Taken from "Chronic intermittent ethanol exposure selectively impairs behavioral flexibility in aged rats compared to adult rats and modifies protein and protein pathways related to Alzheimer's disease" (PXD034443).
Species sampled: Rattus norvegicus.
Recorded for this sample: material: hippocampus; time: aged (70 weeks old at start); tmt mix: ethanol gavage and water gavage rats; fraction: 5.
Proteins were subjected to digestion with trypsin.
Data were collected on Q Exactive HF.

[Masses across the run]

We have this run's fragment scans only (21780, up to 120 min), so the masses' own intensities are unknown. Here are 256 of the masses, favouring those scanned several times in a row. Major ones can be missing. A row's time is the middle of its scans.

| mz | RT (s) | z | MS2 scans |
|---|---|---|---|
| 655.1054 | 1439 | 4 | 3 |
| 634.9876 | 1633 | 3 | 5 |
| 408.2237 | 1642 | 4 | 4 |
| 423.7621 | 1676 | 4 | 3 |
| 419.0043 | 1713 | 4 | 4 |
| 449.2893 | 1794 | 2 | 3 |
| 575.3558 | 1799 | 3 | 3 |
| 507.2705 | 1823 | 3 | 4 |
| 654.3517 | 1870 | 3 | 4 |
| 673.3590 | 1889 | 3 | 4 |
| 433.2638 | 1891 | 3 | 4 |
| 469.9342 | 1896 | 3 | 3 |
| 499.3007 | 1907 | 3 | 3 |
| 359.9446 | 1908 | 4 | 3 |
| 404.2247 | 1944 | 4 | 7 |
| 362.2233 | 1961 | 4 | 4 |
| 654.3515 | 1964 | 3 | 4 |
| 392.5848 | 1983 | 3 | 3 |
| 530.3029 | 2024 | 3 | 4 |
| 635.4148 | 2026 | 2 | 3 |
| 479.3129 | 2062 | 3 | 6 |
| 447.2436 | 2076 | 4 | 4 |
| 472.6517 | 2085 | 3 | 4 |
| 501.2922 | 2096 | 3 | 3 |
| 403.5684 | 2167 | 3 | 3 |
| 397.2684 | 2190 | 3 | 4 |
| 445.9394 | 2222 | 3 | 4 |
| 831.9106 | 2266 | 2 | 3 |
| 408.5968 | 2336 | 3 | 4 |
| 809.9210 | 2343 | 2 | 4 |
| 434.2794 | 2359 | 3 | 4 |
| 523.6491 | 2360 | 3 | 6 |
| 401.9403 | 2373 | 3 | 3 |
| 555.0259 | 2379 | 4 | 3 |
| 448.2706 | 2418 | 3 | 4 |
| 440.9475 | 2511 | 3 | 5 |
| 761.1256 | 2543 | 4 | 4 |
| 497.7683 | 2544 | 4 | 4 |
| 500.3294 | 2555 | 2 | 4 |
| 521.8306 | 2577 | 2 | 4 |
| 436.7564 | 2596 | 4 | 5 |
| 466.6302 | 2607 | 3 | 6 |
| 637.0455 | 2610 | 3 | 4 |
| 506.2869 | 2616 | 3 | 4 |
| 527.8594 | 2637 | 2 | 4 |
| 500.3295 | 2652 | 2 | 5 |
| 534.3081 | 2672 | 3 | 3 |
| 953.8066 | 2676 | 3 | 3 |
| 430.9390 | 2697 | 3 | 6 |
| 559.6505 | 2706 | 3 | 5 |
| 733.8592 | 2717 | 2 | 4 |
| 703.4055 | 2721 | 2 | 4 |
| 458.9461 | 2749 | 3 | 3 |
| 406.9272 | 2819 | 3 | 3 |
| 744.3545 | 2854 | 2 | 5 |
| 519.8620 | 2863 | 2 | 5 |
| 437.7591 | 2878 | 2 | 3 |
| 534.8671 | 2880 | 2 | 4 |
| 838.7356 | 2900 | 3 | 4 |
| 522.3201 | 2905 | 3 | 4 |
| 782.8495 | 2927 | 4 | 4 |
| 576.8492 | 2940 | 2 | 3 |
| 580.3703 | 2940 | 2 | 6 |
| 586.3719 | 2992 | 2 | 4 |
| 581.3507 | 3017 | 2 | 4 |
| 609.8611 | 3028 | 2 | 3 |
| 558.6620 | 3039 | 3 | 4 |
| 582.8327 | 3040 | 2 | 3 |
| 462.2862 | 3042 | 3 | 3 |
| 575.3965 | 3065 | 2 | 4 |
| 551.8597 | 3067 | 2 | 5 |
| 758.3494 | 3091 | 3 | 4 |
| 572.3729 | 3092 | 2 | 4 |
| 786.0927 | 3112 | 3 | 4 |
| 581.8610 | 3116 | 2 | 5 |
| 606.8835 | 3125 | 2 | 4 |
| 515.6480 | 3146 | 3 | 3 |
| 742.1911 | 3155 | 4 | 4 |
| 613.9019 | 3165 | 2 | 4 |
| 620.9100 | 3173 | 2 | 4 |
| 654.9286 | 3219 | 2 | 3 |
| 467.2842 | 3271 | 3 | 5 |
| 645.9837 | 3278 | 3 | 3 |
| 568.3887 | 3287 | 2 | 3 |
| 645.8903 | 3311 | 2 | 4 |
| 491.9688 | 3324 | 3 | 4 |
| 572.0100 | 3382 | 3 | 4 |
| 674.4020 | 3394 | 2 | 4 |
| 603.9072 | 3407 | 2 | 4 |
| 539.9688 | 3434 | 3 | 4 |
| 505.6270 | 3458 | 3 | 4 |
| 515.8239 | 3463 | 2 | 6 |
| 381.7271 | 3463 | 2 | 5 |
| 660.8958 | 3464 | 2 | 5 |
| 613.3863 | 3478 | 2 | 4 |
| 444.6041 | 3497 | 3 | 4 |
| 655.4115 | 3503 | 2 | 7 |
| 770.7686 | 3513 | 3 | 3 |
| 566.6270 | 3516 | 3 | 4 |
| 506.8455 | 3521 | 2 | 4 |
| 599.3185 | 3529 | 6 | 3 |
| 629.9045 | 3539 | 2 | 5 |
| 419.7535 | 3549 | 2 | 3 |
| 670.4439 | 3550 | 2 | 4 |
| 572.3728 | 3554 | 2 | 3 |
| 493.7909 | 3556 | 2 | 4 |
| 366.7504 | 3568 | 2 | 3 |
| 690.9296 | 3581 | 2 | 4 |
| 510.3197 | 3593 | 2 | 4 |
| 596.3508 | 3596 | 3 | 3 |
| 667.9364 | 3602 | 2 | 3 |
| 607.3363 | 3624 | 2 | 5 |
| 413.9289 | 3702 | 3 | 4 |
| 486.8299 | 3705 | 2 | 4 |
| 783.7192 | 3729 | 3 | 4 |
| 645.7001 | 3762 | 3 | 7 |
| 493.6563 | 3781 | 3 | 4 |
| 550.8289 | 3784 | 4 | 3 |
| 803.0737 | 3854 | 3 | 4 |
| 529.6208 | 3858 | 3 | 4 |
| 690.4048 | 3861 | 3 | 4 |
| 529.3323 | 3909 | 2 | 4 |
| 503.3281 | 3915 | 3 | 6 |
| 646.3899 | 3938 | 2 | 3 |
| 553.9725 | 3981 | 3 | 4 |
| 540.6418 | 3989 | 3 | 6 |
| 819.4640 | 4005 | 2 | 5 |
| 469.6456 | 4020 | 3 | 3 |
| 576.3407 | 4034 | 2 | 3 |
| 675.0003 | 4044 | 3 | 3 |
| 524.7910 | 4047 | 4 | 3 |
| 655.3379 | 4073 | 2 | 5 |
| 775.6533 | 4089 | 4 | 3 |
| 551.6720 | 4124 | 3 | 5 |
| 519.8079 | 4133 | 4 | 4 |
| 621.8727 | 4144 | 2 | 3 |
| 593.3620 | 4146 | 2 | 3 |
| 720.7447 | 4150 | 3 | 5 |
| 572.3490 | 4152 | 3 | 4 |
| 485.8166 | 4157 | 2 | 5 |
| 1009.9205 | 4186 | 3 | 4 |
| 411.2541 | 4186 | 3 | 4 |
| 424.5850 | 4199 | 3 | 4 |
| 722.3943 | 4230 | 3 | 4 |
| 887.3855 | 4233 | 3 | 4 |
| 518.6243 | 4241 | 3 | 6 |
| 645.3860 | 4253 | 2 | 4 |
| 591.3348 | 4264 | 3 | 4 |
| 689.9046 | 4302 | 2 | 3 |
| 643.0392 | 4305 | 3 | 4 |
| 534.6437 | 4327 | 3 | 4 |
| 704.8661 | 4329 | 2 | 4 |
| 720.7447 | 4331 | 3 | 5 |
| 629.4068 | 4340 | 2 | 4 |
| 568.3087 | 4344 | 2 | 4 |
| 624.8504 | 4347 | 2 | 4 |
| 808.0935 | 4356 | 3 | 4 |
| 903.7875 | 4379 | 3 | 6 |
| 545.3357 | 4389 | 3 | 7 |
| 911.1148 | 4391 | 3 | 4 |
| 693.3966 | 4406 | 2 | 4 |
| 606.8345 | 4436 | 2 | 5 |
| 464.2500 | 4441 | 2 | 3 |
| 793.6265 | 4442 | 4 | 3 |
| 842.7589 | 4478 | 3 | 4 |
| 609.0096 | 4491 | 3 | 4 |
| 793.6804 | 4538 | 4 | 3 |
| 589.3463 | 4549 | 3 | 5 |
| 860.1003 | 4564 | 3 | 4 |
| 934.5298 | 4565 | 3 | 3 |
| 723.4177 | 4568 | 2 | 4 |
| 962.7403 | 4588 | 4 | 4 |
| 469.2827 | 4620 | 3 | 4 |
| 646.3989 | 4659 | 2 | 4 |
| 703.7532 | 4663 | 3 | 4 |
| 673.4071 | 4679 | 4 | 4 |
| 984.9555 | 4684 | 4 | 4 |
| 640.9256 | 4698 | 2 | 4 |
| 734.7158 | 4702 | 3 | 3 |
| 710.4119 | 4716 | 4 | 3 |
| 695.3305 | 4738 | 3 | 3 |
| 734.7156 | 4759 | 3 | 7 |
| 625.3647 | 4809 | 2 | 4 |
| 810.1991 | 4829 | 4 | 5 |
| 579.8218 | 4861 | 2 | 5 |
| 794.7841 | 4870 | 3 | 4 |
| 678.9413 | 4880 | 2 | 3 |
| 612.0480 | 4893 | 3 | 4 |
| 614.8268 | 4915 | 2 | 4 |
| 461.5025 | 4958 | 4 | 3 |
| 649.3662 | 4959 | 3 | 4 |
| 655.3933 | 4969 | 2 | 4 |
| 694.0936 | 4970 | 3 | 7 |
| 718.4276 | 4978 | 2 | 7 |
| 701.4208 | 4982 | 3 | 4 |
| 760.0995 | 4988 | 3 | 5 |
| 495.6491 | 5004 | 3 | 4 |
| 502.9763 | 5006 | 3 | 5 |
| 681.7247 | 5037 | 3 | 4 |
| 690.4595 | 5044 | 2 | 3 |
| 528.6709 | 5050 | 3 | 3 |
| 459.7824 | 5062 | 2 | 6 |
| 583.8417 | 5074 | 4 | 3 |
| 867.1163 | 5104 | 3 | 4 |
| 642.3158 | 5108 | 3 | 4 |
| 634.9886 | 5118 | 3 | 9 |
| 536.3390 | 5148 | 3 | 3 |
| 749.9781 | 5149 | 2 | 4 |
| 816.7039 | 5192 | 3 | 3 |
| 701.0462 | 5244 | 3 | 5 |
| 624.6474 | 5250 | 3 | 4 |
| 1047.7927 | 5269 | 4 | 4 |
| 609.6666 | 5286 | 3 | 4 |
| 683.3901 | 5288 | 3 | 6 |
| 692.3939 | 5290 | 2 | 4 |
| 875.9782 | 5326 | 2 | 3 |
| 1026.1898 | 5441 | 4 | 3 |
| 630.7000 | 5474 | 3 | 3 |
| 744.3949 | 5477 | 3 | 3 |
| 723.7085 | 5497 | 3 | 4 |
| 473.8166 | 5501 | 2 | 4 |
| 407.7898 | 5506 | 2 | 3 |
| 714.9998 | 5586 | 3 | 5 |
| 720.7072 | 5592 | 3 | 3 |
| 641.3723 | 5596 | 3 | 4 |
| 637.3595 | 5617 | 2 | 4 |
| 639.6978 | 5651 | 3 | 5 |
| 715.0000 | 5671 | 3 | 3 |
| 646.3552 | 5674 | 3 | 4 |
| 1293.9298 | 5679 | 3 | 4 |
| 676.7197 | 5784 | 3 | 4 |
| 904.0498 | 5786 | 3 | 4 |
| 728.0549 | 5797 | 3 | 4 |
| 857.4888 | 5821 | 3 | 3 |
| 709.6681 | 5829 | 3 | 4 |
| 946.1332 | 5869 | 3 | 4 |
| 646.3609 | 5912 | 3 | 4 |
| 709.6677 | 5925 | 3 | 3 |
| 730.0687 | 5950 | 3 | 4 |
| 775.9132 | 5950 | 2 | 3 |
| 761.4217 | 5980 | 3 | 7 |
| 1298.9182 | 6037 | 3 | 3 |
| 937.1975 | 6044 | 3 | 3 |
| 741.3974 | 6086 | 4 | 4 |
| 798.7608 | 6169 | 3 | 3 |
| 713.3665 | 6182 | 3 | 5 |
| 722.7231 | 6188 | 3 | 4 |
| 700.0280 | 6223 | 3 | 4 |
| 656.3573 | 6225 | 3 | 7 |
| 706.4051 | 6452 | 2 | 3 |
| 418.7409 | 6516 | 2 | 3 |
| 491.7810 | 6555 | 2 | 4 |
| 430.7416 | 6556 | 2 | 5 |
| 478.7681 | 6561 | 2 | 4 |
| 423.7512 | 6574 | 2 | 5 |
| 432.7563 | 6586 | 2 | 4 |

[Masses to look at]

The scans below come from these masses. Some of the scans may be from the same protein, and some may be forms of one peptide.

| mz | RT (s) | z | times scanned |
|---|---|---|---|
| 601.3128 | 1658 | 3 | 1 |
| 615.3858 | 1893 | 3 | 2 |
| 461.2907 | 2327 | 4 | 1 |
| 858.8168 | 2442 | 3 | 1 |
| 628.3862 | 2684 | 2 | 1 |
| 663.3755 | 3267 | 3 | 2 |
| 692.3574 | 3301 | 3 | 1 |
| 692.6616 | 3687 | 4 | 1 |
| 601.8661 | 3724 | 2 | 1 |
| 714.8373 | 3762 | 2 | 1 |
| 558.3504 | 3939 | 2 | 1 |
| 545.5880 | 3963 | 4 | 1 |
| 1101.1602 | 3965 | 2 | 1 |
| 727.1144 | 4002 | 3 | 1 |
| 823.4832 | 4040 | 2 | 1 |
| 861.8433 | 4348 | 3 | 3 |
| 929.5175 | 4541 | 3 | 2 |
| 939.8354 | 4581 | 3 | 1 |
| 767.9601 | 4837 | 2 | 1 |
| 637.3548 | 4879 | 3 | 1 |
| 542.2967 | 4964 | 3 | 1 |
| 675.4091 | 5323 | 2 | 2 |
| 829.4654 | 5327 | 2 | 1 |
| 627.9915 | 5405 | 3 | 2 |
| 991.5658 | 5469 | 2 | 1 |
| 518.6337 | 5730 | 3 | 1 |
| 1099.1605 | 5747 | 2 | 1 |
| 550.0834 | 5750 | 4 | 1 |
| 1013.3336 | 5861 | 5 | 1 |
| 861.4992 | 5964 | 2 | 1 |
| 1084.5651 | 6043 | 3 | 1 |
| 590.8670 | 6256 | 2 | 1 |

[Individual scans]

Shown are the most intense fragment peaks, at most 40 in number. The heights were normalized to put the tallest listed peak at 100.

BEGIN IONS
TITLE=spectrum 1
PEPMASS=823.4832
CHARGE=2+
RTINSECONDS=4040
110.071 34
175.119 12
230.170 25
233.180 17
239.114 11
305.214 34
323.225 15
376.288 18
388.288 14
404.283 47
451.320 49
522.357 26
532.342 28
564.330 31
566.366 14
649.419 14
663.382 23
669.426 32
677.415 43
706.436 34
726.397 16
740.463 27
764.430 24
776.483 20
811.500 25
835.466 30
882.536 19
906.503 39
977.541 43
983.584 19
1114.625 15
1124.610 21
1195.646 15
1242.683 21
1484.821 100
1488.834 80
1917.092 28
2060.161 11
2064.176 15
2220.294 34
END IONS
Top hit: [TMTpro]-VQMTAAAFAK[TMTpro] (99%)
Source protein: Inositol hexakisphosphate and diphosphoinositol-pentakisphosphate kinase 1 (Ppip5k1, P0C644)
Fragment matches: y1 = 451.320 | b1 = 404.283 | b7 = 977.541 | b6 = 906.503 | cleaved tag = 305.214 | y3 = 669.426 | b5 = 835.466 | b2 = 532.342 | y4 = 740.463 | y2 = 522.357 | y5 = 811.500 | b4 = 764.430 | b3 = 663.382 | b8 = 1124.610 | y9 = 1242.683 | y6 = 882.536 | y7 = 983.584 | a1 = 376.288 | y8 = 1114.625 | b9 = 1195.646

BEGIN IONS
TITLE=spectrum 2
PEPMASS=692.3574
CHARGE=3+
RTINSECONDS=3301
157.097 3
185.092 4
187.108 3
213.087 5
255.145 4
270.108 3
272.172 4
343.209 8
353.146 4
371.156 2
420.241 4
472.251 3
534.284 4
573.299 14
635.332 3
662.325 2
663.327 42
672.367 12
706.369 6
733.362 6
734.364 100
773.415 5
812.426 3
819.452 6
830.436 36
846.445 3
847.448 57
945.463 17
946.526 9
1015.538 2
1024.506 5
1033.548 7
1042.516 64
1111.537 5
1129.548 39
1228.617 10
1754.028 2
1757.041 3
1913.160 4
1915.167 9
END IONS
Top hit: [TMTpro]-DGGEALVSPDGTVTEAPR (99%)
Source protein: Adenosylhomocysteinase-like 2 (Ahcyl2, A0A8I6ABA9)
Fragment matches: b5 = 734.364 | y10 = 1042.516 | b6 = 847.448 | b4 = 663.327 | y11 = 1129.548 | y8 = 830.436 | y9 = 945.463 | y5 = 573.299 | y6 = 672.367 | y12 = 1228.617 | y3 = 343.209 | b8 = 1033.548 | a6 = 819.452 | a5 = 706.369 | y7 = 773.415 | y11-H2O = 1111.537 | y10-H2O = 1024.506 | int(PD) = 213.087 | b3 = 534.284 | y2-NH3 = 255.145 | y2 = 272.172 | b1 = 420.241 | int(SP) = 185.092 | a4 = 635.332 | y4 = 472.251 | int(SP-CO) = 157.097 | int(VS) = 187.108 | y8-H2O = 812.426 | int(PDG) = 270.108 | b8-H2O = 1015.538 | int(PDGT) = 371.156

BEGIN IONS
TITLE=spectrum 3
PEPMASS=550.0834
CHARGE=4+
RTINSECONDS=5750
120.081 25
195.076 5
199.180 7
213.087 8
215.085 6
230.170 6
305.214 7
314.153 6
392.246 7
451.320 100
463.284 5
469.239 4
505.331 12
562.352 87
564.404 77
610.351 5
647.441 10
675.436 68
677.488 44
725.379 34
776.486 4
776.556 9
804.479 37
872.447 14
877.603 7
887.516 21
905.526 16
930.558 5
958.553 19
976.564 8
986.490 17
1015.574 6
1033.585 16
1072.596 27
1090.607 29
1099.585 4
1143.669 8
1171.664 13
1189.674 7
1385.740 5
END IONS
Top hit: [TMTpro]-SLGIETAGGVMTVLIK[TMTpro] (85%); [TMTpro]-SLGLETAGGVMTVLIK[TMTpro] (15%)
Leucine and isoleucine cannot be told apart here.
Source protein: Heat shock cognate 71 kDa protein (Hspa8, P63018) (or a close relative)
Fragment matches (top candidate): y1 = 451.320 | b3 = 562.352 | y2 = 564.404 | b4 = 675.436 | y3 = 677.488 | b5 = 804.479 | b9 = 1090.607 | b9-H2O = 1072.596 | b6-H2O = 887.516 | b7-H2O = 958.553 | b8 = 1033.585 | b6 = 905.526 | b10-H2O = 1171.664 | b2 = 505.331 | a4 = 647.441 | y4 = 776.556 | b7 = 976.564 | y5 = 877.603 | b1 = 392.246 | b10 = 1189.674 | cleaved tag = 305.214 | b8-H2O = 1015.574 | a5 = 776.486

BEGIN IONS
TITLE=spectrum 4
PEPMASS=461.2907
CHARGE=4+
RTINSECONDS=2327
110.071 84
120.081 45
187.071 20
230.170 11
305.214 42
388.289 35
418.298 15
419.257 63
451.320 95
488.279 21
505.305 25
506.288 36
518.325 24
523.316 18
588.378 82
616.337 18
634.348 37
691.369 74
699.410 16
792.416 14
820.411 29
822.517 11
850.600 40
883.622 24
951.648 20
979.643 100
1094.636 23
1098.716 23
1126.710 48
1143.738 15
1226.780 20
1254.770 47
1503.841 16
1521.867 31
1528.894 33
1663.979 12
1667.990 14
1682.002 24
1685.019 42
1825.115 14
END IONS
Top hit: [TMTpro]-LK[TMTpro]EFQHK[TMTpro] (99%)
Source protein: Pentatricopeptide repeat-containing protein 2, mitochondrial (Ptcd2, A0A8I5ZPV5)
Fragment matches: b3 = 979.643 | y1 = 451.320 | imm. H = 110.071 | y2 = 588.378 | b4 = 1126.710 | b5 = 1254.770 | imm. F = 120.081 | cleaved tag = 305.214 | b2 = 850.600 | a4 = 1098.716 | a5 = 1226.780 | a3 = 951.648 | y3-NH3 = 699.410 | b1 = 418.298

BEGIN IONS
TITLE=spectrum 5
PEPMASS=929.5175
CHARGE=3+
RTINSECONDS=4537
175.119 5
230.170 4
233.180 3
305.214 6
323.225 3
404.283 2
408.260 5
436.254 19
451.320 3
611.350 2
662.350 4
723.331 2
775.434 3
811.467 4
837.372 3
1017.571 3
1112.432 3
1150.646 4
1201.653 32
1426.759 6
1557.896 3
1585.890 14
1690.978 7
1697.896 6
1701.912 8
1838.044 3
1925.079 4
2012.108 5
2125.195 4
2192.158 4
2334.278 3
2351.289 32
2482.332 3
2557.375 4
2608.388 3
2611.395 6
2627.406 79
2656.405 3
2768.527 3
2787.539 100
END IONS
Top hit: [TMTpro]-MPELSSFGK[TMTpro]PSSSVQGTGLIR (90%)
Source protein: Rho GTPase-activating protein 12 (Arhgap12, A0A8I6AN18)
Fragment matches: y12 = 1201.653 | y20 = 2351.289 | b1 = 436.254 | b9 = 1585.890 | y14 = 1690.978 | cleaved tag = 305.214 | y17 = 2012.108 | a1 = 408.260 | y1 = 175.119 | y18 = 2125.195 | y16 = 1925.079 | b3 = 662.350 | y15 = 1838.044 | b19-NH3 = 2482.332 | b4 = 775.434 | y20-NH3 = 2334.278 | a9 = 1557.896 | y10 = 1017.571

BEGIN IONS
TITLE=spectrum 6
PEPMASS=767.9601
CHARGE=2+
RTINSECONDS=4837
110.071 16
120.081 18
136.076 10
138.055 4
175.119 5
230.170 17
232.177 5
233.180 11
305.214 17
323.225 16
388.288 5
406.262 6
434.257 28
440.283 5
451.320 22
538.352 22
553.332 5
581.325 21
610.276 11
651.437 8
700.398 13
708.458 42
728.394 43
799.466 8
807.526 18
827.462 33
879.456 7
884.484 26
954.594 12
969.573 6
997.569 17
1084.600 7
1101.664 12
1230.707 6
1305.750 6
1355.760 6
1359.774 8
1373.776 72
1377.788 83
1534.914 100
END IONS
Top hit: [TMTpro]-EFFVGLSK[TMTpro] (99%)
Source protein: N(G),N(G)-dimethylarginine dimethylaminohydrolase 1 (Ddah1, O08557) (or a close relative)
Fragment matches: precursor = 1534.914 | b3 = 728.394 | y4 = 708.458 | b4 = 827.462 | b1 = 434.257 | b5 = 884.484 | y2 = 538.352 | y1 = 451.320 | b2 = 581.325 | y5 = 807.526 | imm. F = 120.081 | b6 = 997.569 | cleaved tag = 305.214 | a3 = 700.398 | y6 = 954.594 | y7 = 1101.664 | y3 = 651.437 | a4 = 799.466 | b7 = 1084.600 | a1 = 406.262 | a6 = 969.573 | a2 = 553.332

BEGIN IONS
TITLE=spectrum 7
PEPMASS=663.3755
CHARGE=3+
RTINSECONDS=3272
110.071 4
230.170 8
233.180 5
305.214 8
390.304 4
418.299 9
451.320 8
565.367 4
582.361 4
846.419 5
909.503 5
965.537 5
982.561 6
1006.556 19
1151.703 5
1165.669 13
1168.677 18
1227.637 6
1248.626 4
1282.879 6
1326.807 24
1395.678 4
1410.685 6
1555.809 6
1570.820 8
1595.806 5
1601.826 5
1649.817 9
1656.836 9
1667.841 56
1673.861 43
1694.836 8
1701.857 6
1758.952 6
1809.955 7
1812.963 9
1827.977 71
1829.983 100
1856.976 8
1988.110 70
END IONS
Top hit: [TMTpro]-LFSSSRPPTEMK[TMTpro] (90%)
Source protein: Inositol hexakisphosphate and diphosphoinositol-pentakisphosphate kinase 1 (Ppip5k1, P0C644)
Fragment matches: precursor = 1988.110 | y6 = 1006.556 | b1 = 418.299 | y11 = 1570.820 | y1 = 451.320 | cleaved tag = 305.214 | b6 = 982.561 | b6-NH3 = 965.537 | y5 = 909.503 | y2 = 582.361 | a1 = 390.304 | b2 = 565.367

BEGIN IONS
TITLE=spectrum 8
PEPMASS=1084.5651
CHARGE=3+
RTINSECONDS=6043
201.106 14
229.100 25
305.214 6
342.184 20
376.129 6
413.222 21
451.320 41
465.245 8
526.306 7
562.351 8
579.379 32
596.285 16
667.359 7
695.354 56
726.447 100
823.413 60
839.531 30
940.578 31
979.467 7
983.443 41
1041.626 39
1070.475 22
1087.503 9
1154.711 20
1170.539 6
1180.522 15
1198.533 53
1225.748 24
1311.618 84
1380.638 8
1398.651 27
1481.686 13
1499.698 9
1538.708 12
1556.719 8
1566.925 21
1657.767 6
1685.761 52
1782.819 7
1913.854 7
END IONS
Top hit: [TMTpro]-C[Carbamidomethyl]MVQC[Carbamidomethyl]SQLSTGEPMIALTTIFQK[TMTpro] (99%)
Source protein: Vacuolar protein sorting-associated protein 53 homolog (Vps53, A6HGU5)
Fragment matches: y3 = 726.447 | b8 = 1311.618 | b4 = 823.413 | b3 = 695.354 | b7 = 1198.533 | b12 = 1685.761 | y1 = 451.320 | b5 = 983.443 | y6 = 1041.626 | y2 = 579.379 | y5 = 940.578 | y4 = 839.531 | b9 = 1398.651 | int(PM) = 229.100 | y8 = 1225.748 | b6 = 1070.475 | int(PMIA) = 413.222 | y11 = 1566.925 | int(PMI) = 342.184 | y7 = 1154.711 | b2 = 596.285 | b7-H2O = 1180.522 | int(PM-CO) = 201.106 | b10-H2O = 1481.686 | b11-H2O = 1538.708 | b10 = 1499.698 | b9-H2O = 1380.638 | y2-NH3 = 562.351 | b1 = 465.245 | b11 = 1556.719 | b13 = 1782.819 | int(PMIAL) = 526.306 | a3 = 667.359 | b14 = 1913.854 | int(QC[Carbamidomethyl]S) = 376.129 | a7 = 1170.539 | cleaved tag = 305.214 | a12 = 1657.767

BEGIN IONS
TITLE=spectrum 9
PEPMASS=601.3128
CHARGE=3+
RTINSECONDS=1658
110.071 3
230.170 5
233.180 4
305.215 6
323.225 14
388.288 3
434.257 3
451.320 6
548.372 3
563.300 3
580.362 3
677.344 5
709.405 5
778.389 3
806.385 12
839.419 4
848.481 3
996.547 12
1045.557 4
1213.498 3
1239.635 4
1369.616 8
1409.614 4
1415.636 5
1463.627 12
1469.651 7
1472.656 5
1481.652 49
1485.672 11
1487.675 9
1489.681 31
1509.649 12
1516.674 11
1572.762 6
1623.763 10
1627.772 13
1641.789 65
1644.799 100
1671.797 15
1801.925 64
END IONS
Top hit: [TMTpro]-EENEMREEK[TMTpro] (90%)
Source protein: HECT and RLD domain containing E3 ubiquitin protein ligase family member 1 (Herc1, A0A0G2JTT6)
Fragment matches: precursor = 1801.925 | y5 = 996.547 | b4 = 806.385 | cleaved tag = 305.215 | y1 = 451.320 | b3 = 677.344 | y3 = 709.405 | y7 = 1239.635 | b1 = 434.257 | a4 = 778.389 | y4-NH3 = 848.481 | b2 = 563.300 | y2 = 580.362

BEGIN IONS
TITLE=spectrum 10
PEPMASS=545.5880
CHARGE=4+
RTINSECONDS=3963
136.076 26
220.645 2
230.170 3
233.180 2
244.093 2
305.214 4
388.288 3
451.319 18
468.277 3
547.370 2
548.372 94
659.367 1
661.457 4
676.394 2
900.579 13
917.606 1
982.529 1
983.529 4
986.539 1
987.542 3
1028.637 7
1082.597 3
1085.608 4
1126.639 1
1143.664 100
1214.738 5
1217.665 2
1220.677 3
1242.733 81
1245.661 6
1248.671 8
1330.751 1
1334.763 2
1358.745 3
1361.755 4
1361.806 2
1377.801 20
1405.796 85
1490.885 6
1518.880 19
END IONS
Top hit: [TMTpro]-YK[TMTpro]QDVYLLPK[TMTpro] (99%)
Source protein: Adenosylhomocysteinase-like 2 (Ahcyl2, A0A8I6ABA9)
Fragment matches: b4 = 1143.664 | y2 = 548.372 | b6 = 1405.796 | b5 = 1242.733 | imm. Y = 136.076 | a6 = 1377.801 | b7 = 1518.880 | y1 = 451.319 | b2 = 900.579 | b3 = 1028.637 | a7 = 1490.885 | a5 = 1214.738 | y3 = 661.457 | cleaved tag = 305.214 | b1 = 468.277 | int(K[TMTpro]QD) = 676.394 | int(QD) = 244.093 | b4-NH3 = 1126.639

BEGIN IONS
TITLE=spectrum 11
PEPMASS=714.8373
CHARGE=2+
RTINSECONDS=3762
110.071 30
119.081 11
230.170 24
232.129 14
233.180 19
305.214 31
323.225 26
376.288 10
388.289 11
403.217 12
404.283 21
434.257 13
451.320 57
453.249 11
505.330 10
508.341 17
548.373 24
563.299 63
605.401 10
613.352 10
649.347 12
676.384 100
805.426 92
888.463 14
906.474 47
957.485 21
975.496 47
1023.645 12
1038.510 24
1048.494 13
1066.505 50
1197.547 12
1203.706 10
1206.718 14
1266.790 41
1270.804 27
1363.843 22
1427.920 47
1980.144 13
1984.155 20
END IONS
Top hit: [TMTpro]-EELETC[Carbamidomethyl]MVN (99%)
Source protein: 4-aminobutyrate aminotransferase, mitochondrial (Abat, P50554)
Fragment matches: b3 = 676.384 | b4 = 805.426 | b2 = 563.299 | b6 = 1066.505 | b5 = 906.474 | cleaved tag = 305.214 | a6 = 1038.510 | b5-H2O = 888.463 | y2 = 232.129 | b6-H2O = 1048.494 | b1 = 434.257 | b7 = 1197.547

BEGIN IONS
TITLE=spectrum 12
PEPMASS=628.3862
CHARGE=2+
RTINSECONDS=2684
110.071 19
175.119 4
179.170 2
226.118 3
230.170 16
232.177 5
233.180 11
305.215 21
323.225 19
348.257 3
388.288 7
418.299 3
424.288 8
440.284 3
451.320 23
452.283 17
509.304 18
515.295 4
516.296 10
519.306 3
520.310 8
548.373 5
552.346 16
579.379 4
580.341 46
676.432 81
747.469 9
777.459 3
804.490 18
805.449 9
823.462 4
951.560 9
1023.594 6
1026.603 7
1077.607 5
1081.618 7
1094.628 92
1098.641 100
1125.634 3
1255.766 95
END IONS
Top hit: [TMTpro]-FAGPAGK[TMTpro] (60%); [TMTpro]-AFGPAGK[TMTpro] (15%); none of these (25%)
The order of two neighbouring residues is in doubt.
Fragment matches (top candidate): precursor = 1255.766 | y4 = 676.432 | b3 = 580.341 | y1 = 451.320 | cleaved tag = 305.215 | y6 = 804.490 | b1 = 452.283 | a3 = 552.346 | b6 = 805.449 | a1 = 424.288 | y3 = 579.379 | a6 = 777.459 | int(AGP) = 226.118

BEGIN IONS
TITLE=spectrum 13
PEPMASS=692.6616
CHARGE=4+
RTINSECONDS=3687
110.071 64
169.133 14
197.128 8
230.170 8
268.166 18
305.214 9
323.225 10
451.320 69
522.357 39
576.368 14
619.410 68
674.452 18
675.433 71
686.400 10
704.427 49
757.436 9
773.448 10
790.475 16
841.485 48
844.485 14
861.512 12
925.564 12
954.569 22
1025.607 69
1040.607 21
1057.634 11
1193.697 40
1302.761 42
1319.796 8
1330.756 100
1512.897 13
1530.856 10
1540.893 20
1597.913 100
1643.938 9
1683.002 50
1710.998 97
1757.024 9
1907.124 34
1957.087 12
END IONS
Top hit: [TMTpro]-TGLQHLAPAHPLGLPVANGPAK[TMTpro] (99%)
Source protein: Diacylglycerol kinase iota (Dgki, F1MAB7)
Fragment matches: b13 = 1597.913 | b10 = 1330.756 | b14 = 1710.998 | y1 = 451.320 | b7 = 1025.607 | y3 = 619.410 | imm. H = 110.071 | a14 = 1683.002 | b4 = 704.427 | b5 = 841.485 | a10 = 1302.761 | b9 = 1193.697 | y2 = 522.357 | b16 = 1907.124 | b6 = 954.569 | y8-NH3 = 1040.607 | b12 = 1540.893 | int(PLG) = 268.166 | y5 = 790.475 | int(PV-CO) = 169.133 | b3 = 576.368 | y6-NH3 = 844.485 | a12 = 1512.897 | y6 = 861.512 | y8 = 1057.634 | y5-NH3 = 773.448 | cleaved tag = 305.214 | int(PV) = 197.128

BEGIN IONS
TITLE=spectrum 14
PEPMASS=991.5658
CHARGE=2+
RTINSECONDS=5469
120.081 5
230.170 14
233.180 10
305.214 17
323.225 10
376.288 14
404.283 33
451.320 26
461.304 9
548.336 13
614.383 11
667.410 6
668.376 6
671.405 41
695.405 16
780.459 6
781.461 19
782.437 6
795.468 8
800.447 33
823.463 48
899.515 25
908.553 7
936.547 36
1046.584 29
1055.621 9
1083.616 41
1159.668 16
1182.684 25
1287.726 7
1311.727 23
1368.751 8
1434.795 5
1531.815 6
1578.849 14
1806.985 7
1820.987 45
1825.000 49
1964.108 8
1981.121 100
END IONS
Top hit: [TMTpro]-VGSFQLFVEGYK[TMTpro] (99%)
Source protein: Phosphatidylinositol 4-kinase type 2-alpha (Pi4k2a, Q99M64)
Fragment matches: b5 = 823.463 | y3 = 671.405 | b7 = 1083.616 | b6 = 936.547 | b1 = 404.283 | y4 = 800.447 | y6 = 1046.584 | y1 = 451.320 | y5 = 899.515 | b8 = 1182.684 | b9 = 1311.727 | cleaved tag = 305.214 | y7 = 1159.668 | b4 = 695.405 | a1 = 376.288 | y11 = 1578.849 | b3 = 548.336 | y2 = 614.383 | b2 = 461.304 | a7 = 1055.621 | a5 = 795.468 | b10 = 1368.751 | y8 = 1287.726 | a6 = 908.553 | a4 = 667.410 | y4-H2O = 782.437 | b11 = 1531.815 | y9 = 1434.795 | imm. F = 120.081

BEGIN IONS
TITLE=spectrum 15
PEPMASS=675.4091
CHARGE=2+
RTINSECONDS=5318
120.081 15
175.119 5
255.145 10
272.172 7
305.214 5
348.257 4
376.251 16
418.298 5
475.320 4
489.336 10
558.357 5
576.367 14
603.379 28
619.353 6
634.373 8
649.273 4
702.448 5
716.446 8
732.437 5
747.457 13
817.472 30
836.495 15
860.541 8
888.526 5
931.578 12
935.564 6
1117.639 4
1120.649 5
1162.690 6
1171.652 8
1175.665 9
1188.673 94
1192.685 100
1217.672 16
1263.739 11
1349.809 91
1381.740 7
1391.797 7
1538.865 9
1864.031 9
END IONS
Top hit: [TMTpro]-LSEILAFPR (90%)
Source protein: Bridge-like lipid transfer protein family member 1 (Bltp1, F1LVK0)
Fragment matches: precursor = 1349.809 | imm. F = 120.081 | b4 = 747.457 | b6 = 931.578 | y2-NH3 = 255.145 | b3 = 634.373 | b5 = 860.541 | y6 = 716.446 | y2 = 272.172 | b1 = 418.298 | y1 = 175.119 | cleaved tag = 305.214

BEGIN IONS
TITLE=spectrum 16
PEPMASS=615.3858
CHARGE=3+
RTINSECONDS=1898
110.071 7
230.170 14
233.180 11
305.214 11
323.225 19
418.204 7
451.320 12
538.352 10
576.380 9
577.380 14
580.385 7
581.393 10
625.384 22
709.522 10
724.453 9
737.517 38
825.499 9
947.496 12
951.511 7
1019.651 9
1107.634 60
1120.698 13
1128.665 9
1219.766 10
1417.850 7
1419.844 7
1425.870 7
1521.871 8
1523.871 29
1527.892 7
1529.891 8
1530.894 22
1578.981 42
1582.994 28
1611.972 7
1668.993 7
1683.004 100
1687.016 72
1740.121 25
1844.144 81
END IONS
Top hit: [TMTpro]-K[TMTpro]PGQTVSSK[TMTpro] (99%)
Source protein: Enhancer of polycomb homolog (Epc2, A6JEZ5)
Fragment matches: precursor = 1844.144 | y8 = 1107.634 | b1 = 737.517 | y3 = 625.384 | b5 = 1120.698 | y1 = 451.320 | cleaved tag = 305.214 | b6 = 1219.766 | a1 = 709.522 | y2 = 538.352 | y4 = 724.453 | y5 = 825.499 | b4 = 1019.651

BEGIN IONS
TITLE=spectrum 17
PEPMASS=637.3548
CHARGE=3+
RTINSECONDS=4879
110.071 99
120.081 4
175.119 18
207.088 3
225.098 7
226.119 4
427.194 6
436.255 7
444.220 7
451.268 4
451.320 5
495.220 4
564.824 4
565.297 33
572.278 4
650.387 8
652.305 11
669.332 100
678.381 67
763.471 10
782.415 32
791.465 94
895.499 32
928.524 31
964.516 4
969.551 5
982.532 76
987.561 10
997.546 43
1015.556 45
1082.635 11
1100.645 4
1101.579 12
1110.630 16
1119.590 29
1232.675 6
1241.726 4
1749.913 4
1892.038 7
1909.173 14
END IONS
Top hit: [TMTpro]-MELLHSLLPQGPDR (99%)
Source protein: HECT and RLD domain containing E3 ubiquitin protein ligase family member 1 (Herc1, A0A0G2JTT6)
Fragment matches: y6 = 669.332 | imm. H = 110.071 | b4 = 791.465 | y9 = 982.532 | b3 = 678.381 | b6 = 1015.556 | b6-H2O = 997.546 | b2 = 565.297 | y8 = 895.499 | y7 = 782.415 | b5 = 928.524 | y10 = 1119.590 | y1 = 175.119 | b7-H2O = 1110.630 | y10-H2O = 1101.579 | y6-NH3 = 652.305 | a4 = 763.471 | a6 = 987.561 | a3 = 650.387 | int(HS) = 225.098 | y4 = 444.220 | b1 = 436.255 | y11 = 1232.675 | y4-NH3 = 427.194 | y5 = 572.278 | int(LLHS) = 451.268 | b8 = 1241.726 | y9-H2O = 964.516 | int(PQ) = 226.119 | int(PQGPD) = 495.220 | b7++ = 564.824 | int(HS-H2O) = 207.088

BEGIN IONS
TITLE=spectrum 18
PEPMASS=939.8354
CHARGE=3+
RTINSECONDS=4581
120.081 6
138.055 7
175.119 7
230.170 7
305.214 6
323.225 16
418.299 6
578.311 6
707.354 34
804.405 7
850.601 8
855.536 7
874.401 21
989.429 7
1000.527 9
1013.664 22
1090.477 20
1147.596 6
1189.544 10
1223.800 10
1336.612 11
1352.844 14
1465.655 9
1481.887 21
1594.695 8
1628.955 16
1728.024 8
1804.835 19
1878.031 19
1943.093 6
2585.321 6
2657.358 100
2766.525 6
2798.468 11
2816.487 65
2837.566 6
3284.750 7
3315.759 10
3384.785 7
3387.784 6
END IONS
Top hit: [TMTpro]-LK[TMTpro]YPLEEFVTDNQQEEAR (99%)
Source protein: 4-aminobutyrate aminotransferase, mitochondrial (Abat, P50554)
Fragment matches: b3 = 1013.664 | b7 = 1481.887 | y7 = 874.401 | y9 = 1090.477 | y15 = 1804.835 | b8 = 1628.955 | b6 = 1352.844 | y11 = 1336.612 | b5 = 1223.800 | y10 = 1189.544 | y12 = 1465.655 | b2 = 850.601 | b9 = 1728.024 | y13 = 1594.695 | y8 = 989.429 | y1 = 175.119 | cleaved tag = 305.214 | b1 = 418.299 | imm. F = 120.081

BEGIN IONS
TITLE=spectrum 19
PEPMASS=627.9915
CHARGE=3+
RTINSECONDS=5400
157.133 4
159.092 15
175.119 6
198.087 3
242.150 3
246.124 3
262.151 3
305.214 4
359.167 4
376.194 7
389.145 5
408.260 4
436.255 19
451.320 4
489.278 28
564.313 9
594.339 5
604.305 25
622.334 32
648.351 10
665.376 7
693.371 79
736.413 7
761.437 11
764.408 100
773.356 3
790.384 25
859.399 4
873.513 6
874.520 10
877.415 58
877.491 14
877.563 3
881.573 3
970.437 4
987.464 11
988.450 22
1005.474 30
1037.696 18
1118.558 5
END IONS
Top hit: [TMTpro]-MWAAIQSWDINSR (99%)
Source protein: Zyg-11 related, cell cycle regulator (Zer1, A0ABK0LLN4)
Fragment matches: b4 = 764.408 | b3 = 693.371 | y7 = 877.415 | b2 = 622.334 | y8 = 1005.474 | y4 = 489.278 | y5 = 604.305 | y6 = 790.384 | y8-NH3 = 988.450 | b1 = 436.255 | imm. W = 159.092 | b5 = 877.491 | y8-H2O = 987.464 | a4 = 736.413 | y3 = 376.194 | a3 = 665.376 | y1 = 175.119 | y9 = 1118.558 | int(SWD) = 389.145 | a2 = 594.339 | y3-NH3 = 359.167 | y7-H2O = 859.399 | cleaved tag = 305.214 | a1 = 408.260 | int(IQ) = 242.150 | y2 = 262.151 | y6-NH3 = 773.356
Likely interfering peptide: [TMTpro]-EVDILISTALIPGK[TMTpro]K[TMTpro], 4+, precursor 628.15. Ions: y1 = 451.320 | b3 = 648.351 | b4 = 761.437 | b5 = 874.520 | y4 = 1037.696

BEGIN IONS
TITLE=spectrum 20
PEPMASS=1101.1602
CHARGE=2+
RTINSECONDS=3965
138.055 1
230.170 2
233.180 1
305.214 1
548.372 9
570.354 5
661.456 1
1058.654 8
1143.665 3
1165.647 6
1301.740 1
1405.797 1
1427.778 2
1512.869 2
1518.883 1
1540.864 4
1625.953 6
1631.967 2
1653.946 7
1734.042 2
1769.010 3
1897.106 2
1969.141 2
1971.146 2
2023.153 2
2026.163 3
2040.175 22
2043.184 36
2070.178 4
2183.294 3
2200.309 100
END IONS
Top hit: [TMTpro]-YK[TMTpro]QDVYLLPK[TMTpro] and a sodium ion in place of a proton (+21.982 Da), position not fixed by the fragments (40%); none of these (60%)
Source protein: Adenosylhomocysteinase-like 2 (Ahcyl2, A0A8I6ABA9), if the peptide is right
Fragment matches: y2 = 548.372 | b8 = 1653.946 | a8 = 1625.953 | b4 = 1165.647 | b7 = 1540.864 | b6 = 1427.778 | y9 = 1734.042 | a7 = 1512.869 | cleaved tag = 305.214 | y3 = 661.456 | y8 = 1301.740

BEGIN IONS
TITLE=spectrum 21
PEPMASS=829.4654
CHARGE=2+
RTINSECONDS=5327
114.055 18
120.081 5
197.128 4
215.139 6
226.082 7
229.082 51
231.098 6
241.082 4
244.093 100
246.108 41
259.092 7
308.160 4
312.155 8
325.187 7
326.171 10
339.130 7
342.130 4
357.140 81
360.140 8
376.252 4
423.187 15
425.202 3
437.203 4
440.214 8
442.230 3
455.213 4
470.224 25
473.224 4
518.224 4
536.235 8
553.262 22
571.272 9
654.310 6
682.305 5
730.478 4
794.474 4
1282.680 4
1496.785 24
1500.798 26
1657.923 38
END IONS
Top hit: [TMTpro]-ALSAFFVENSLR (60%); none of these (40%)
Source protein: Conserved oligomeric Golgi complex subunit 6 (Cog6, Q68FP9), if the peptide is right
Fragment matches: precursor = 1657.923 | imm. F = 120.081 | b5 = 794.474 | b1 = 376.252 | y11 = 1282.680

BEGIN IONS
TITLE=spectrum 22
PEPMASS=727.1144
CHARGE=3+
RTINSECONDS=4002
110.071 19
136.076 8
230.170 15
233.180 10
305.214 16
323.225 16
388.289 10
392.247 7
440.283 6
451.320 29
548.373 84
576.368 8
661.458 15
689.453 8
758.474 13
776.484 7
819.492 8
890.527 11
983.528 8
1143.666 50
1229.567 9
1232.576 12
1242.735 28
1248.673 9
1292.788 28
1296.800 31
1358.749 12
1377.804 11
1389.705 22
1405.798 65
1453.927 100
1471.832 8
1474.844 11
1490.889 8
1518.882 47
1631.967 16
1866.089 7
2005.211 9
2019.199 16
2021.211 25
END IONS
The same neutral mass as scan 10, in a different charge state. The peaks in common include scan 10's b4, b5, b6, b7, y1, y2 and y3.
Top hit: [TMTpro]-YK[TMTpro]QDVYLLPK[TMTpro] (99%)
Source protein: Adenosylhomocysteinase-like 2 (Ahcyl2, A0A8I6ABA9)
Fragment matches: y2 = 548.373 | b6 = 1405.798 | b4 = 1143.666 | b7 = 1518.882 | y1 = 451.320 | b5 = 1242.735 | b8 = 1631.967 | cleaved tag = 305.214 | y3 = 661.458 | a6 = 1377.804 | imm. Y = 136.076 | a7 = 1490.889 | a1 = 440.283

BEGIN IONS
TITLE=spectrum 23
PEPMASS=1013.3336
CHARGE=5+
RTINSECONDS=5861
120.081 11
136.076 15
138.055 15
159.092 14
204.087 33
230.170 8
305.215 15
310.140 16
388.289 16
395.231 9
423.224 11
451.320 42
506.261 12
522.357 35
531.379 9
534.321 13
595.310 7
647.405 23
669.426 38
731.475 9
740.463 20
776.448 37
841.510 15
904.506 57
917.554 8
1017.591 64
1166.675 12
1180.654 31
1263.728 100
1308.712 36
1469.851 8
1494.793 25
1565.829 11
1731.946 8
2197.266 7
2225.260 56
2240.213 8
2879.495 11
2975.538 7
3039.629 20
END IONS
Top hit: [TMTpro]-TQLEQLYQWAQVK[TMTpro]PNSNQVNLASC[Carbamidomethyl]C[Carbamidomethyl]VMPPDLTAFAK[TMTpro] (90%)
Source protein: Glutamate--cysteine ligase regulatory subunit (Gclm, P48508)
Fragment matches: y9 = 1263.728 | b6 = 1017.591 | b5 = 904.506 | b13 = 2225.260 | y1 = 451.320 | y3 = 669.426 | b4 = 776.448 | b8 = 1308.712 | y2 = 522.357 | b7 = 1180.654 | b9 = 1494.793 | b3 = 647.405 | y4 = 740.463 | int(PPD) = 310.140 | imm. Y = 136.076 | cleaved tag = 305.215 | y5 = 841.510 | imm. W = 159.092 | b2 = 534.321 | y8 = 1166.675 | int(PPDL) = 423.224 | imm. F = 120.081 | b10 = 1565.829 | int(AQVK[TMTpro]) = 731.475 | int(PPDLTA) = 595.310 | a13 = 2197.266

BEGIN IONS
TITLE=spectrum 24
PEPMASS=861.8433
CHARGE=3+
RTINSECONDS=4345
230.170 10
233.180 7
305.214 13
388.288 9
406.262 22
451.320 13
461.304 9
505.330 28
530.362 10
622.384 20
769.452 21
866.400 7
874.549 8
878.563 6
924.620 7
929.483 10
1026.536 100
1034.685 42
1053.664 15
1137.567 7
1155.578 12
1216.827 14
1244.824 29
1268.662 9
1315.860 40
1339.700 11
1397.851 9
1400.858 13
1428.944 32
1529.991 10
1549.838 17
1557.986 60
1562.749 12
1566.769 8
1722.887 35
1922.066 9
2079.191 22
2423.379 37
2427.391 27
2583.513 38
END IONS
Top hit: [TMTpro]-TVPK[TMTpro]PIALEPC[Carbamidomethyl]FGNK[TMTpro] (99%)
Source protein: Attractin (Atrn, Q99J86)
Fragment matches: y6 = 1026.536 | b9 = 1557.986 | b4 = 1034.685 | b7 = 1315.860 | precursor = 2583.513 | b8 = 1428.944 | b6 = 1244.824 | b2 = 505.330 | y13 = 2079.191 | b1 = 406.262 | y4 = 769.452 | y3 = 622.384 | y11 = 1549.838 | a6 = 1216.827 | y1 = 451.320 | cleaved tag = 305.214 | y7 = 1155.578 | y9 = 1339.700 | y5 = 929.483 | int(PK[TMTpro]) = 530.362 | a9 = 1529.991 | y8 = 1268.662 | y7-H2O = 1137.567 | int(PK[TMTpro]PIAL) = 924.620

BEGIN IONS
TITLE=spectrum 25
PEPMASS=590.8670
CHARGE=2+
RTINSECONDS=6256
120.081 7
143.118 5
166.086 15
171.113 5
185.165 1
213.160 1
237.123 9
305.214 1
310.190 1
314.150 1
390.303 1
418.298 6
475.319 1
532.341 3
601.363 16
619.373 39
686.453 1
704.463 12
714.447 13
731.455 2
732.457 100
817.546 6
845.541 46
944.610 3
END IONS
Top hit: [TMTpro]-LGGSLIVAF (99%)
Source protein: Destrin (Dstn, Q7M0E3)
Fragment matches: b5 = 732.457 | b6 = 845.541 | b4 = 619.373 | b4-H2O = 601.363 | y1 = 166.086 | b5-H2O = 714.447 | a5 = 704.463 | y2 = 237.123 | imm. F = 120.081 | a6 = 817.546 | b1 = 418.298 | int(VA) = 171.113 | int(VA-CO) = 143.118 | b7 = 944.610 | b3 = 532.341 | int(IV-CO) = 185.165 | int(IV) = 213.160 | b2 = 475.319 | cleaved tag = 305.214 | a1 = 390.303

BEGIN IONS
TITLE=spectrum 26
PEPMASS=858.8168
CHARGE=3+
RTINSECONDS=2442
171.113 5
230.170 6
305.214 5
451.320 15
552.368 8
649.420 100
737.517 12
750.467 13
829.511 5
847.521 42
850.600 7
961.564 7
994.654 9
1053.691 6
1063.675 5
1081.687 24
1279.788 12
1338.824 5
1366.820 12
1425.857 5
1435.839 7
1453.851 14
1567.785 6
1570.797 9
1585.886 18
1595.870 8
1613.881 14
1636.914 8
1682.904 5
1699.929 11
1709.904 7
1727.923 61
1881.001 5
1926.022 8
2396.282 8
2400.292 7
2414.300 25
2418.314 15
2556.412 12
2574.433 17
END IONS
Top hit: [TMTpro]-K[TMTpro]LGSSPTSSC[Carbamidomethyl]NPTPTK[TMTpro] (99%)
Source protein: Sperm antigen with calponin homology and coiled-coil domains 1 (Specc1, A0A0G2K5D7)
Fragment matches: y3 = 649.420 | b11 = 1727.923 | y5 = 847.521 | b5 = 1081.687 | a10 = 1585.886 | precursor = 2574.433 | y1 = 451.320 | b10 = 1613.881 | b9 = 1453.851 | y4 = 750.467 | b1 = 737.517 | b7 = 1279.788 | b8 = 1366.820 | a11 = 1699.929 | b4 = 994.654 | b13 = 1926.022 | y2 = 552.368 | b10-H2O = 1595.870 | b9-H2O = 1435.839 | b11-H2O = 1709.904 | b2 = 850.600 | y6 = 961.564 | a5 = 1053.691 | b5-H2O = 1063.675 | y5-H2O = 829.511 | int(LG) = 171.113 | a8 = 1338.824 | a9 = 1425.857 | cleaved tag = 305.214

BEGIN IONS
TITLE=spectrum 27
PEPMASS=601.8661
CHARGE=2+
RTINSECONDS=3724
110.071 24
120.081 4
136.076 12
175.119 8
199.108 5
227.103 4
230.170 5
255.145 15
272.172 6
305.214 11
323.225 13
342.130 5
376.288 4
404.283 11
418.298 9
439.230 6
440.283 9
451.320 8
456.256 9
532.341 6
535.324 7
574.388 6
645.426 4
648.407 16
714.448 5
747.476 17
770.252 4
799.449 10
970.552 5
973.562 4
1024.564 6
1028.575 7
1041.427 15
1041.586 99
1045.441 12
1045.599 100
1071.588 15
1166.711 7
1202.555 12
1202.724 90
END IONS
Top hit: [TMTpro]-VMLVPSPR (99%)
Source protein: Bridge-like lipid transfer protein family member 1 (Bltp1, F1LVK0)
Fragment matches: precursor = 1202.724 | b4 = 747.476 | b3 = 648.407 | y2-NH3 = 255.145 | b1 = 404.283 | cleaved tag = 305.214 | y7 = 799.449 | y4 = 456.256 | y1 = 175.119 | b2 = 535.324 | y2 = 272.172 | y4-NH3 = 439.230 | a1 = 376.288

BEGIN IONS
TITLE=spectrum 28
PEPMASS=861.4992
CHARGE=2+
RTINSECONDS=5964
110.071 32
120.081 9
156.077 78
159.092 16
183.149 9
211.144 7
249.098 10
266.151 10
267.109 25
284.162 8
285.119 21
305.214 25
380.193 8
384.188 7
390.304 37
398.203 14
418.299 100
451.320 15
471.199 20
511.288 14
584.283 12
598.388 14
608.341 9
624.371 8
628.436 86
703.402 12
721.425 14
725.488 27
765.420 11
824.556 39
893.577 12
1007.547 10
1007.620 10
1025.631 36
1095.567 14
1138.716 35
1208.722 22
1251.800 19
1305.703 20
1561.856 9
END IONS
Top hit: [TMTpro]-IPLPVSNILWEH (99%)
Source protein: Syndetin (Vps50, F1LSG8)
Fragment matches: b1 = 418.299 | b3 = 628.436 | y1 = 156.077 | b5 = 824.556 | a1 = 390.304 | b7 = 1025.631 | b8 = 1138.716 | imm. H = 110.071 | b4 = 725.488 | y2-H2O = 267.109 | cleaved tag = 305.214 | y2 = 285.119 | y3 = 471.199 | b9 = 1251.800 | imm. W = 159.092 | int(PVSNI) = 511.288 | int(PVSN) = 398.203 | y4 = 584.283 | b6-H2O = 893.577 | int(PVS-H2O) = 266.151 | b7-H2O = 1007.620 | int(PL-CO) = 183.149 | int(PLPVSN) = 608.341 | int(PVSNIL) = 624.371 | int(PVS) = 284.162 | int(PL) = 211.144

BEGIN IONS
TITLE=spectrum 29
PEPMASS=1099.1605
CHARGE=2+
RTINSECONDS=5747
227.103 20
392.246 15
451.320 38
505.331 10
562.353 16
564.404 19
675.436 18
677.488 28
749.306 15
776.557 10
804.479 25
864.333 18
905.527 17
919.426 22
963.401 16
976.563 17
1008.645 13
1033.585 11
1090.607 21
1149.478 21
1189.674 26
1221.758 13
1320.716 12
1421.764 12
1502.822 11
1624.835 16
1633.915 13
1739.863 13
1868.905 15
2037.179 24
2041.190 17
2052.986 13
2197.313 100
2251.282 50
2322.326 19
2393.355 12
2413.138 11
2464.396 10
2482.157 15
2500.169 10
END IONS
Same neutral mass as scan 3, in a different charge state and at about the same time. The peaks in common include that scan's b7, b8, b9, b10, y1, y2, y3 and y4.
Top hit: [TMTpro]-SLGIETAGGVMTVLIK[TMTpro] (85%); [TMTpro]-SLGLETAGGVMTVLIK[TMTpro] (15%)
Leucine and isoleucine cannot be told apart here.
Source protein: Heat shock cognate 71 kDa protein (Hspa8, P63018) (or a close relative)
Fragment matches (top candidate): precursor = 2197.313 | y1 = 451.320 | y3 = 677.488 | b10 = 1189.674 | b5 = 804.479 | b9 = 1090.607 | y2 = 564.404 | b4 = 675.436 | b7 = 976.563 | b6 = 905.527 | b3 = 562.353 | b1 = 392.246 | b14 = 1633.915 | y6 = 1008.645 | y9 = 1221.758 | b12 = 1421.764 | b11 = 1320.716 | b8 = 1033.585 | b13-H2O = 1502.822 | b2 = 505.331 | y4 = 776.557

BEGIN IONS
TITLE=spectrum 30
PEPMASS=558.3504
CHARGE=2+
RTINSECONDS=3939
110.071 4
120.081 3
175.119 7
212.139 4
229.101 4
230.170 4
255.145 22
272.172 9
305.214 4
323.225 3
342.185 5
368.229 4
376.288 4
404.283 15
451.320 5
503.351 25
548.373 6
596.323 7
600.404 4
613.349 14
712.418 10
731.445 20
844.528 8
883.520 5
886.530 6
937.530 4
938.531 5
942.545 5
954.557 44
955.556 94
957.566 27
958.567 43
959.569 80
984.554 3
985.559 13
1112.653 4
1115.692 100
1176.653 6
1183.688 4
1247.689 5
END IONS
Top hit: [TMTpro]-VVPMLPR (99%)
Source protein: DIS3-like exonuclease 2 (Dis3l2, A0A0G2K6W6)
Fragment matches: precursor = 1115.692 | b2 = 503.351 | y2-NH3 = 255.145 | b4 = 731.445 | b1 = 404.283 | y5 = 613.349 | y6 = 712.418 | y2 = 272.172 | b5 = 844.528 | y5-NH3 = 596.323 | y1 = 175.119 | int(PML) = 342.185 | y3-NH3 = 368.229 | a1 = 376.288 | cleaved tag = 305.214 | b3 = 600.404

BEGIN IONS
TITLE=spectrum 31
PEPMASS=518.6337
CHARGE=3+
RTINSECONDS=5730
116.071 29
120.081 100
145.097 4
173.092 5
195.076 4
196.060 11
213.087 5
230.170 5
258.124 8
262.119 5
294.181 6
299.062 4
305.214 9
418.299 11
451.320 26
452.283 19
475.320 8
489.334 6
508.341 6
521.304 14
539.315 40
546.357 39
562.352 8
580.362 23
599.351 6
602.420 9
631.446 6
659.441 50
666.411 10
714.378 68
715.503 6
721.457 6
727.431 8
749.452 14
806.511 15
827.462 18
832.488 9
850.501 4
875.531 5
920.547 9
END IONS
Top hit: [TMTpro]-FFDLFEK[TMTpro] (99%)
Source protein: a variant or close relative of Inositol hexakisphosphate and diphosphoinositol-pentakisphosphate kinase 1 (Ppip5k1, P0C644)
Fragment matches: imm. F = 120.081 | b3 = 714.378 | y1 = 451.320 | y2 = 580.362 | b1 = 452.283 | b4 = 827.462 | cleaved tag = 305.214 | y3 = 727.431 | y2-H2O = 562.352 | b2 = 599.351

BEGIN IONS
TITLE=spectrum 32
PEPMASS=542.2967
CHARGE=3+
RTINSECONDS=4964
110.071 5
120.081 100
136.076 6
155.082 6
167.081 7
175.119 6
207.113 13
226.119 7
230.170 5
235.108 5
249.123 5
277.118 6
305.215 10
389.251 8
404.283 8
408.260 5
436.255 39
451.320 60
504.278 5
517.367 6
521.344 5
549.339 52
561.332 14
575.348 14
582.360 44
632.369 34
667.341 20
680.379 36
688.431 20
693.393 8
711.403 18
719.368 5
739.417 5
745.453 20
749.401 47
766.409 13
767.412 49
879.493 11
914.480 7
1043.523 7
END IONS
Top hit: [TMTpro]-MIMSFEMK[TMTpro] (99%)
Source protein: U2 snRNP-associated SURP motif-containing protein (U2surp, A0A8I5ZXP5)
Fragment matches: imm. F = 120.081 | y1 = 451.320 | b2 = 549.339 | b4 = 767.412 | b4-H2O = 749.401 | y2 = 582.360 | b1 = 436.255 | b3 = 680.379 | y3 = 711.403 | int(SF-CO) = 207.113 | cleaved tag = 305.215 | y3-H2O = 693.393 | b5 = 914.480 | b6 = 1043.523 | int(FE) = 277.118 | a4 = 739.417 | a2 = 521.344 | a1 = 408.260 | int(FE-CO) = 249.123 | int(SF) = 235.108

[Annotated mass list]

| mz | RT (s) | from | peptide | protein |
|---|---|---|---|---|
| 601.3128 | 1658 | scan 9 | [TMTpro]-EENEMREEK[TMTpro] | Herc1 |
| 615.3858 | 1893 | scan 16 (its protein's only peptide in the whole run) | [TMTpro]-K[TMTpro]PGQTVSSK[TMTpro] | Epc2 (rests on one peptide) |
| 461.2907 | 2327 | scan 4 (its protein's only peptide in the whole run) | [TMTpro]-LK[TMTpro]EFQHK[TMTpro] | Ptcd2 (rests on one peptide) |
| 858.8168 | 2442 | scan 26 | [TMTpro]-K[TMTpro]LGSSPTSSC[Carbamidomethyl]NPTPTK[TMTpro] | Specc1 |
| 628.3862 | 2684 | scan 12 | [TMTpro]-FAGPAGK[TMTpro] (uncertain) | - |
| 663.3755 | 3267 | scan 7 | [TMTpro]-LFSSSRPPTEMK[TMTpro] | Ppip5k1 |
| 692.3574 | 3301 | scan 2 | [TMTpro]-DGGEALVSPDGTVTEAPR | Ahcyl2 |
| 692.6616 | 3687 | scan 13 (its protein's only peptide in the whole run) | [TMTpro]-TGLQHLAPAHPLGLPVANGPAK[TMTpro] | Dgki (rests on one peptide) |
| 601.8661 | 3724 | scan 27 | [TMTpro]-VMLVPSPR | Bltp1 |
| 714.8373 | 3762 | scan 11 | [TMTpro]-EELETC[Carbamidomethyl]MVN | Abat |
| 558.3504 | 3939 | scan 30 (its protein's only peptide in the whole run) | [TMTpro]-VVPMLPR | Dis3l2 (rests on one peptide) |
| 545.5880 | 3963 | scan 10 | [TMTpro]-YK[TMTpro]QDVYLLPK[TMTpro] | Ahcyl2 |
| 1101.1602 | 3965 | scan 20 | [TMTpro]-YK[TMTpro]QDVYLLPK[TMTpro] plus a sodium ion in place of a proton (+21.982 Da), site not determined (only a guess) | Ahcyl2, if the peptide is right |
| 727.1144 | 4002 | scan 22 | [TMTpro]-YK[TMTpro]QDVYLLPK[TMTpro] | Ahcyl2 |
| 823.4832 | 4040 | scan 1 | [TMTpro]-VQMTAAAFAK[TMTpro] | Ppip5k1 |
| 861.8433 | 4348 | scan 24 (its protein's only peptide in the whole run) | [TMTpro]-TVPK[TMTpro]PIALEPC[Carbamidomethyl]FGNK[TMTpro] | Atrn (rests on one peptide) |
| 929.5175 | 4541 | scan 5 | [TMTpro]-MPELSSFGK[TMTpro]PSSSVQGTGLIR | Arhgap12 |
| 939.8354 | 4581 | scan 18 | [TMTpro]-LK[TMTpro]YPLEEFVTDNQQEEAR | Abat |
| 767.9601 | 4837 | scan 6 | [TMTpro]-EFFVGLSK[TMTpro] | Ddah1 (or a close relative) |
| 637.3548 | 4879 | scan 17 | [TMTpro]-MELLHSLLPQGPDR | Herc1 |
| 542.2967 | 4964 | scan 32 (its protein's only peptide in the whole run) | [TMTpro]-MIMSFEMK[TMTpro] | U2surp (rests on one peptide) |
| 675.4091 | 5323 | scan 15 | [TMTpro]-LSEILAFPR | Bltp1 |
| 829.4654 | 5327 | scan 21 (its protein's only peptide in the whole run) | [TMTpro]-ALSAFFVENSLR (uncertain) | Cog6, if the peptide is right (rests on one peptide) |
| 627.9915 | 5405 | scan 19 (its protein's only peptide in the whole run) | [TMTpro]-MWAAIQSWDINSR | Zer1 (rests on one peptide) |
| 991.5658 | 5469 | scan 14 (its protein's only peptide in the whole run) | [TMTpro]-VGSFQLFVEGYK[TMTpro] | Pi4k2a (rests on one peptide) |
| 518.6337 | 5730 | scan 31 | [TMTpro]-FFDLFEK[TMTpro] | a variant or close relative of Ppip5k1 |
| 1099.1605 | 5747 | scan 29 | [TMTpro]-SLGIETAGGVMTVLIK[TMTpro] | Hspa8 (or a close relative) |
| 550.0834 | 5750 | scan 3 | [TMTpro]-SLGIETAGGVMTVLIK[TMTpro] | Hspa8 (or a close relative) |
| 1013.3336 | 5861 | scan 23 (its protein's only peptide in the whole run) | [TMTpro]-TQLEQLYQWAQVK[TMTpro]PNSNQVNLASC[Carbamidomethyl]C[Carbamidomethyl]VMPPDLTAFAK[TMTpro] | Gclm (rests on one peptide) |
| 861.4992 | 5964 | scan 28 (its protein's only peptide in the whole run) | [TMTpro]-IPLPVSNILWEH | Vps50 (rests on one peptide) |
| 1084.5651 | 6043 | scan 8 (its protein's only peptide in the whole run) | [TMTpro]-C[Carbamidomethyl]MVQC[Carbamidomethyl]SQLSTGEPMIALTTIFQK[TMTpro] | Vps53 (rests on one peptide) |
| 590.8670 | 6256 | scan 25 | [TMTpro]-LGGSLIVAF | Dstn |

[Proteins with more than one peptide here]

- Scans 1, 7 and 31: 3 peptides of Inositol hexakisphosphate and diphosphoinositol-pentakisphosphate kinase 1 (Ppip5k1, P0C644) or of its close relatives.
- Scans 2, 10 and 22: 2 peptides of Adenosylhomocysteinase-like 2 (Ahcyl2, A0A8I6ABA9). These scans cover residues 139-156 and 596-605 of its 649 residues. Scan 20 may belong here too.
- Scans 9 and 17: 2 peptides of HECT and RLD domain containing E3 ubiquitin protein ligase family member 1 (Herc1, A0A0G2JTT6). These scans cover residues 861-874 and 2263-2271 of its 4869 residues.
- Scans 11 and 18: 2 peptides of 4-aminobutyrate aminotransferase, mitochondrial (Abat, P50554). These scans cover residues 192-200 and 251-268 of its 500 residues.
- Scans 15 and 27: 2 peptides of Bridge-like lipid transfer protein family member 1 (Bltp1, F1LVK0). These scans cover residues 259-266 and 4297-4305 of its 5042 residues.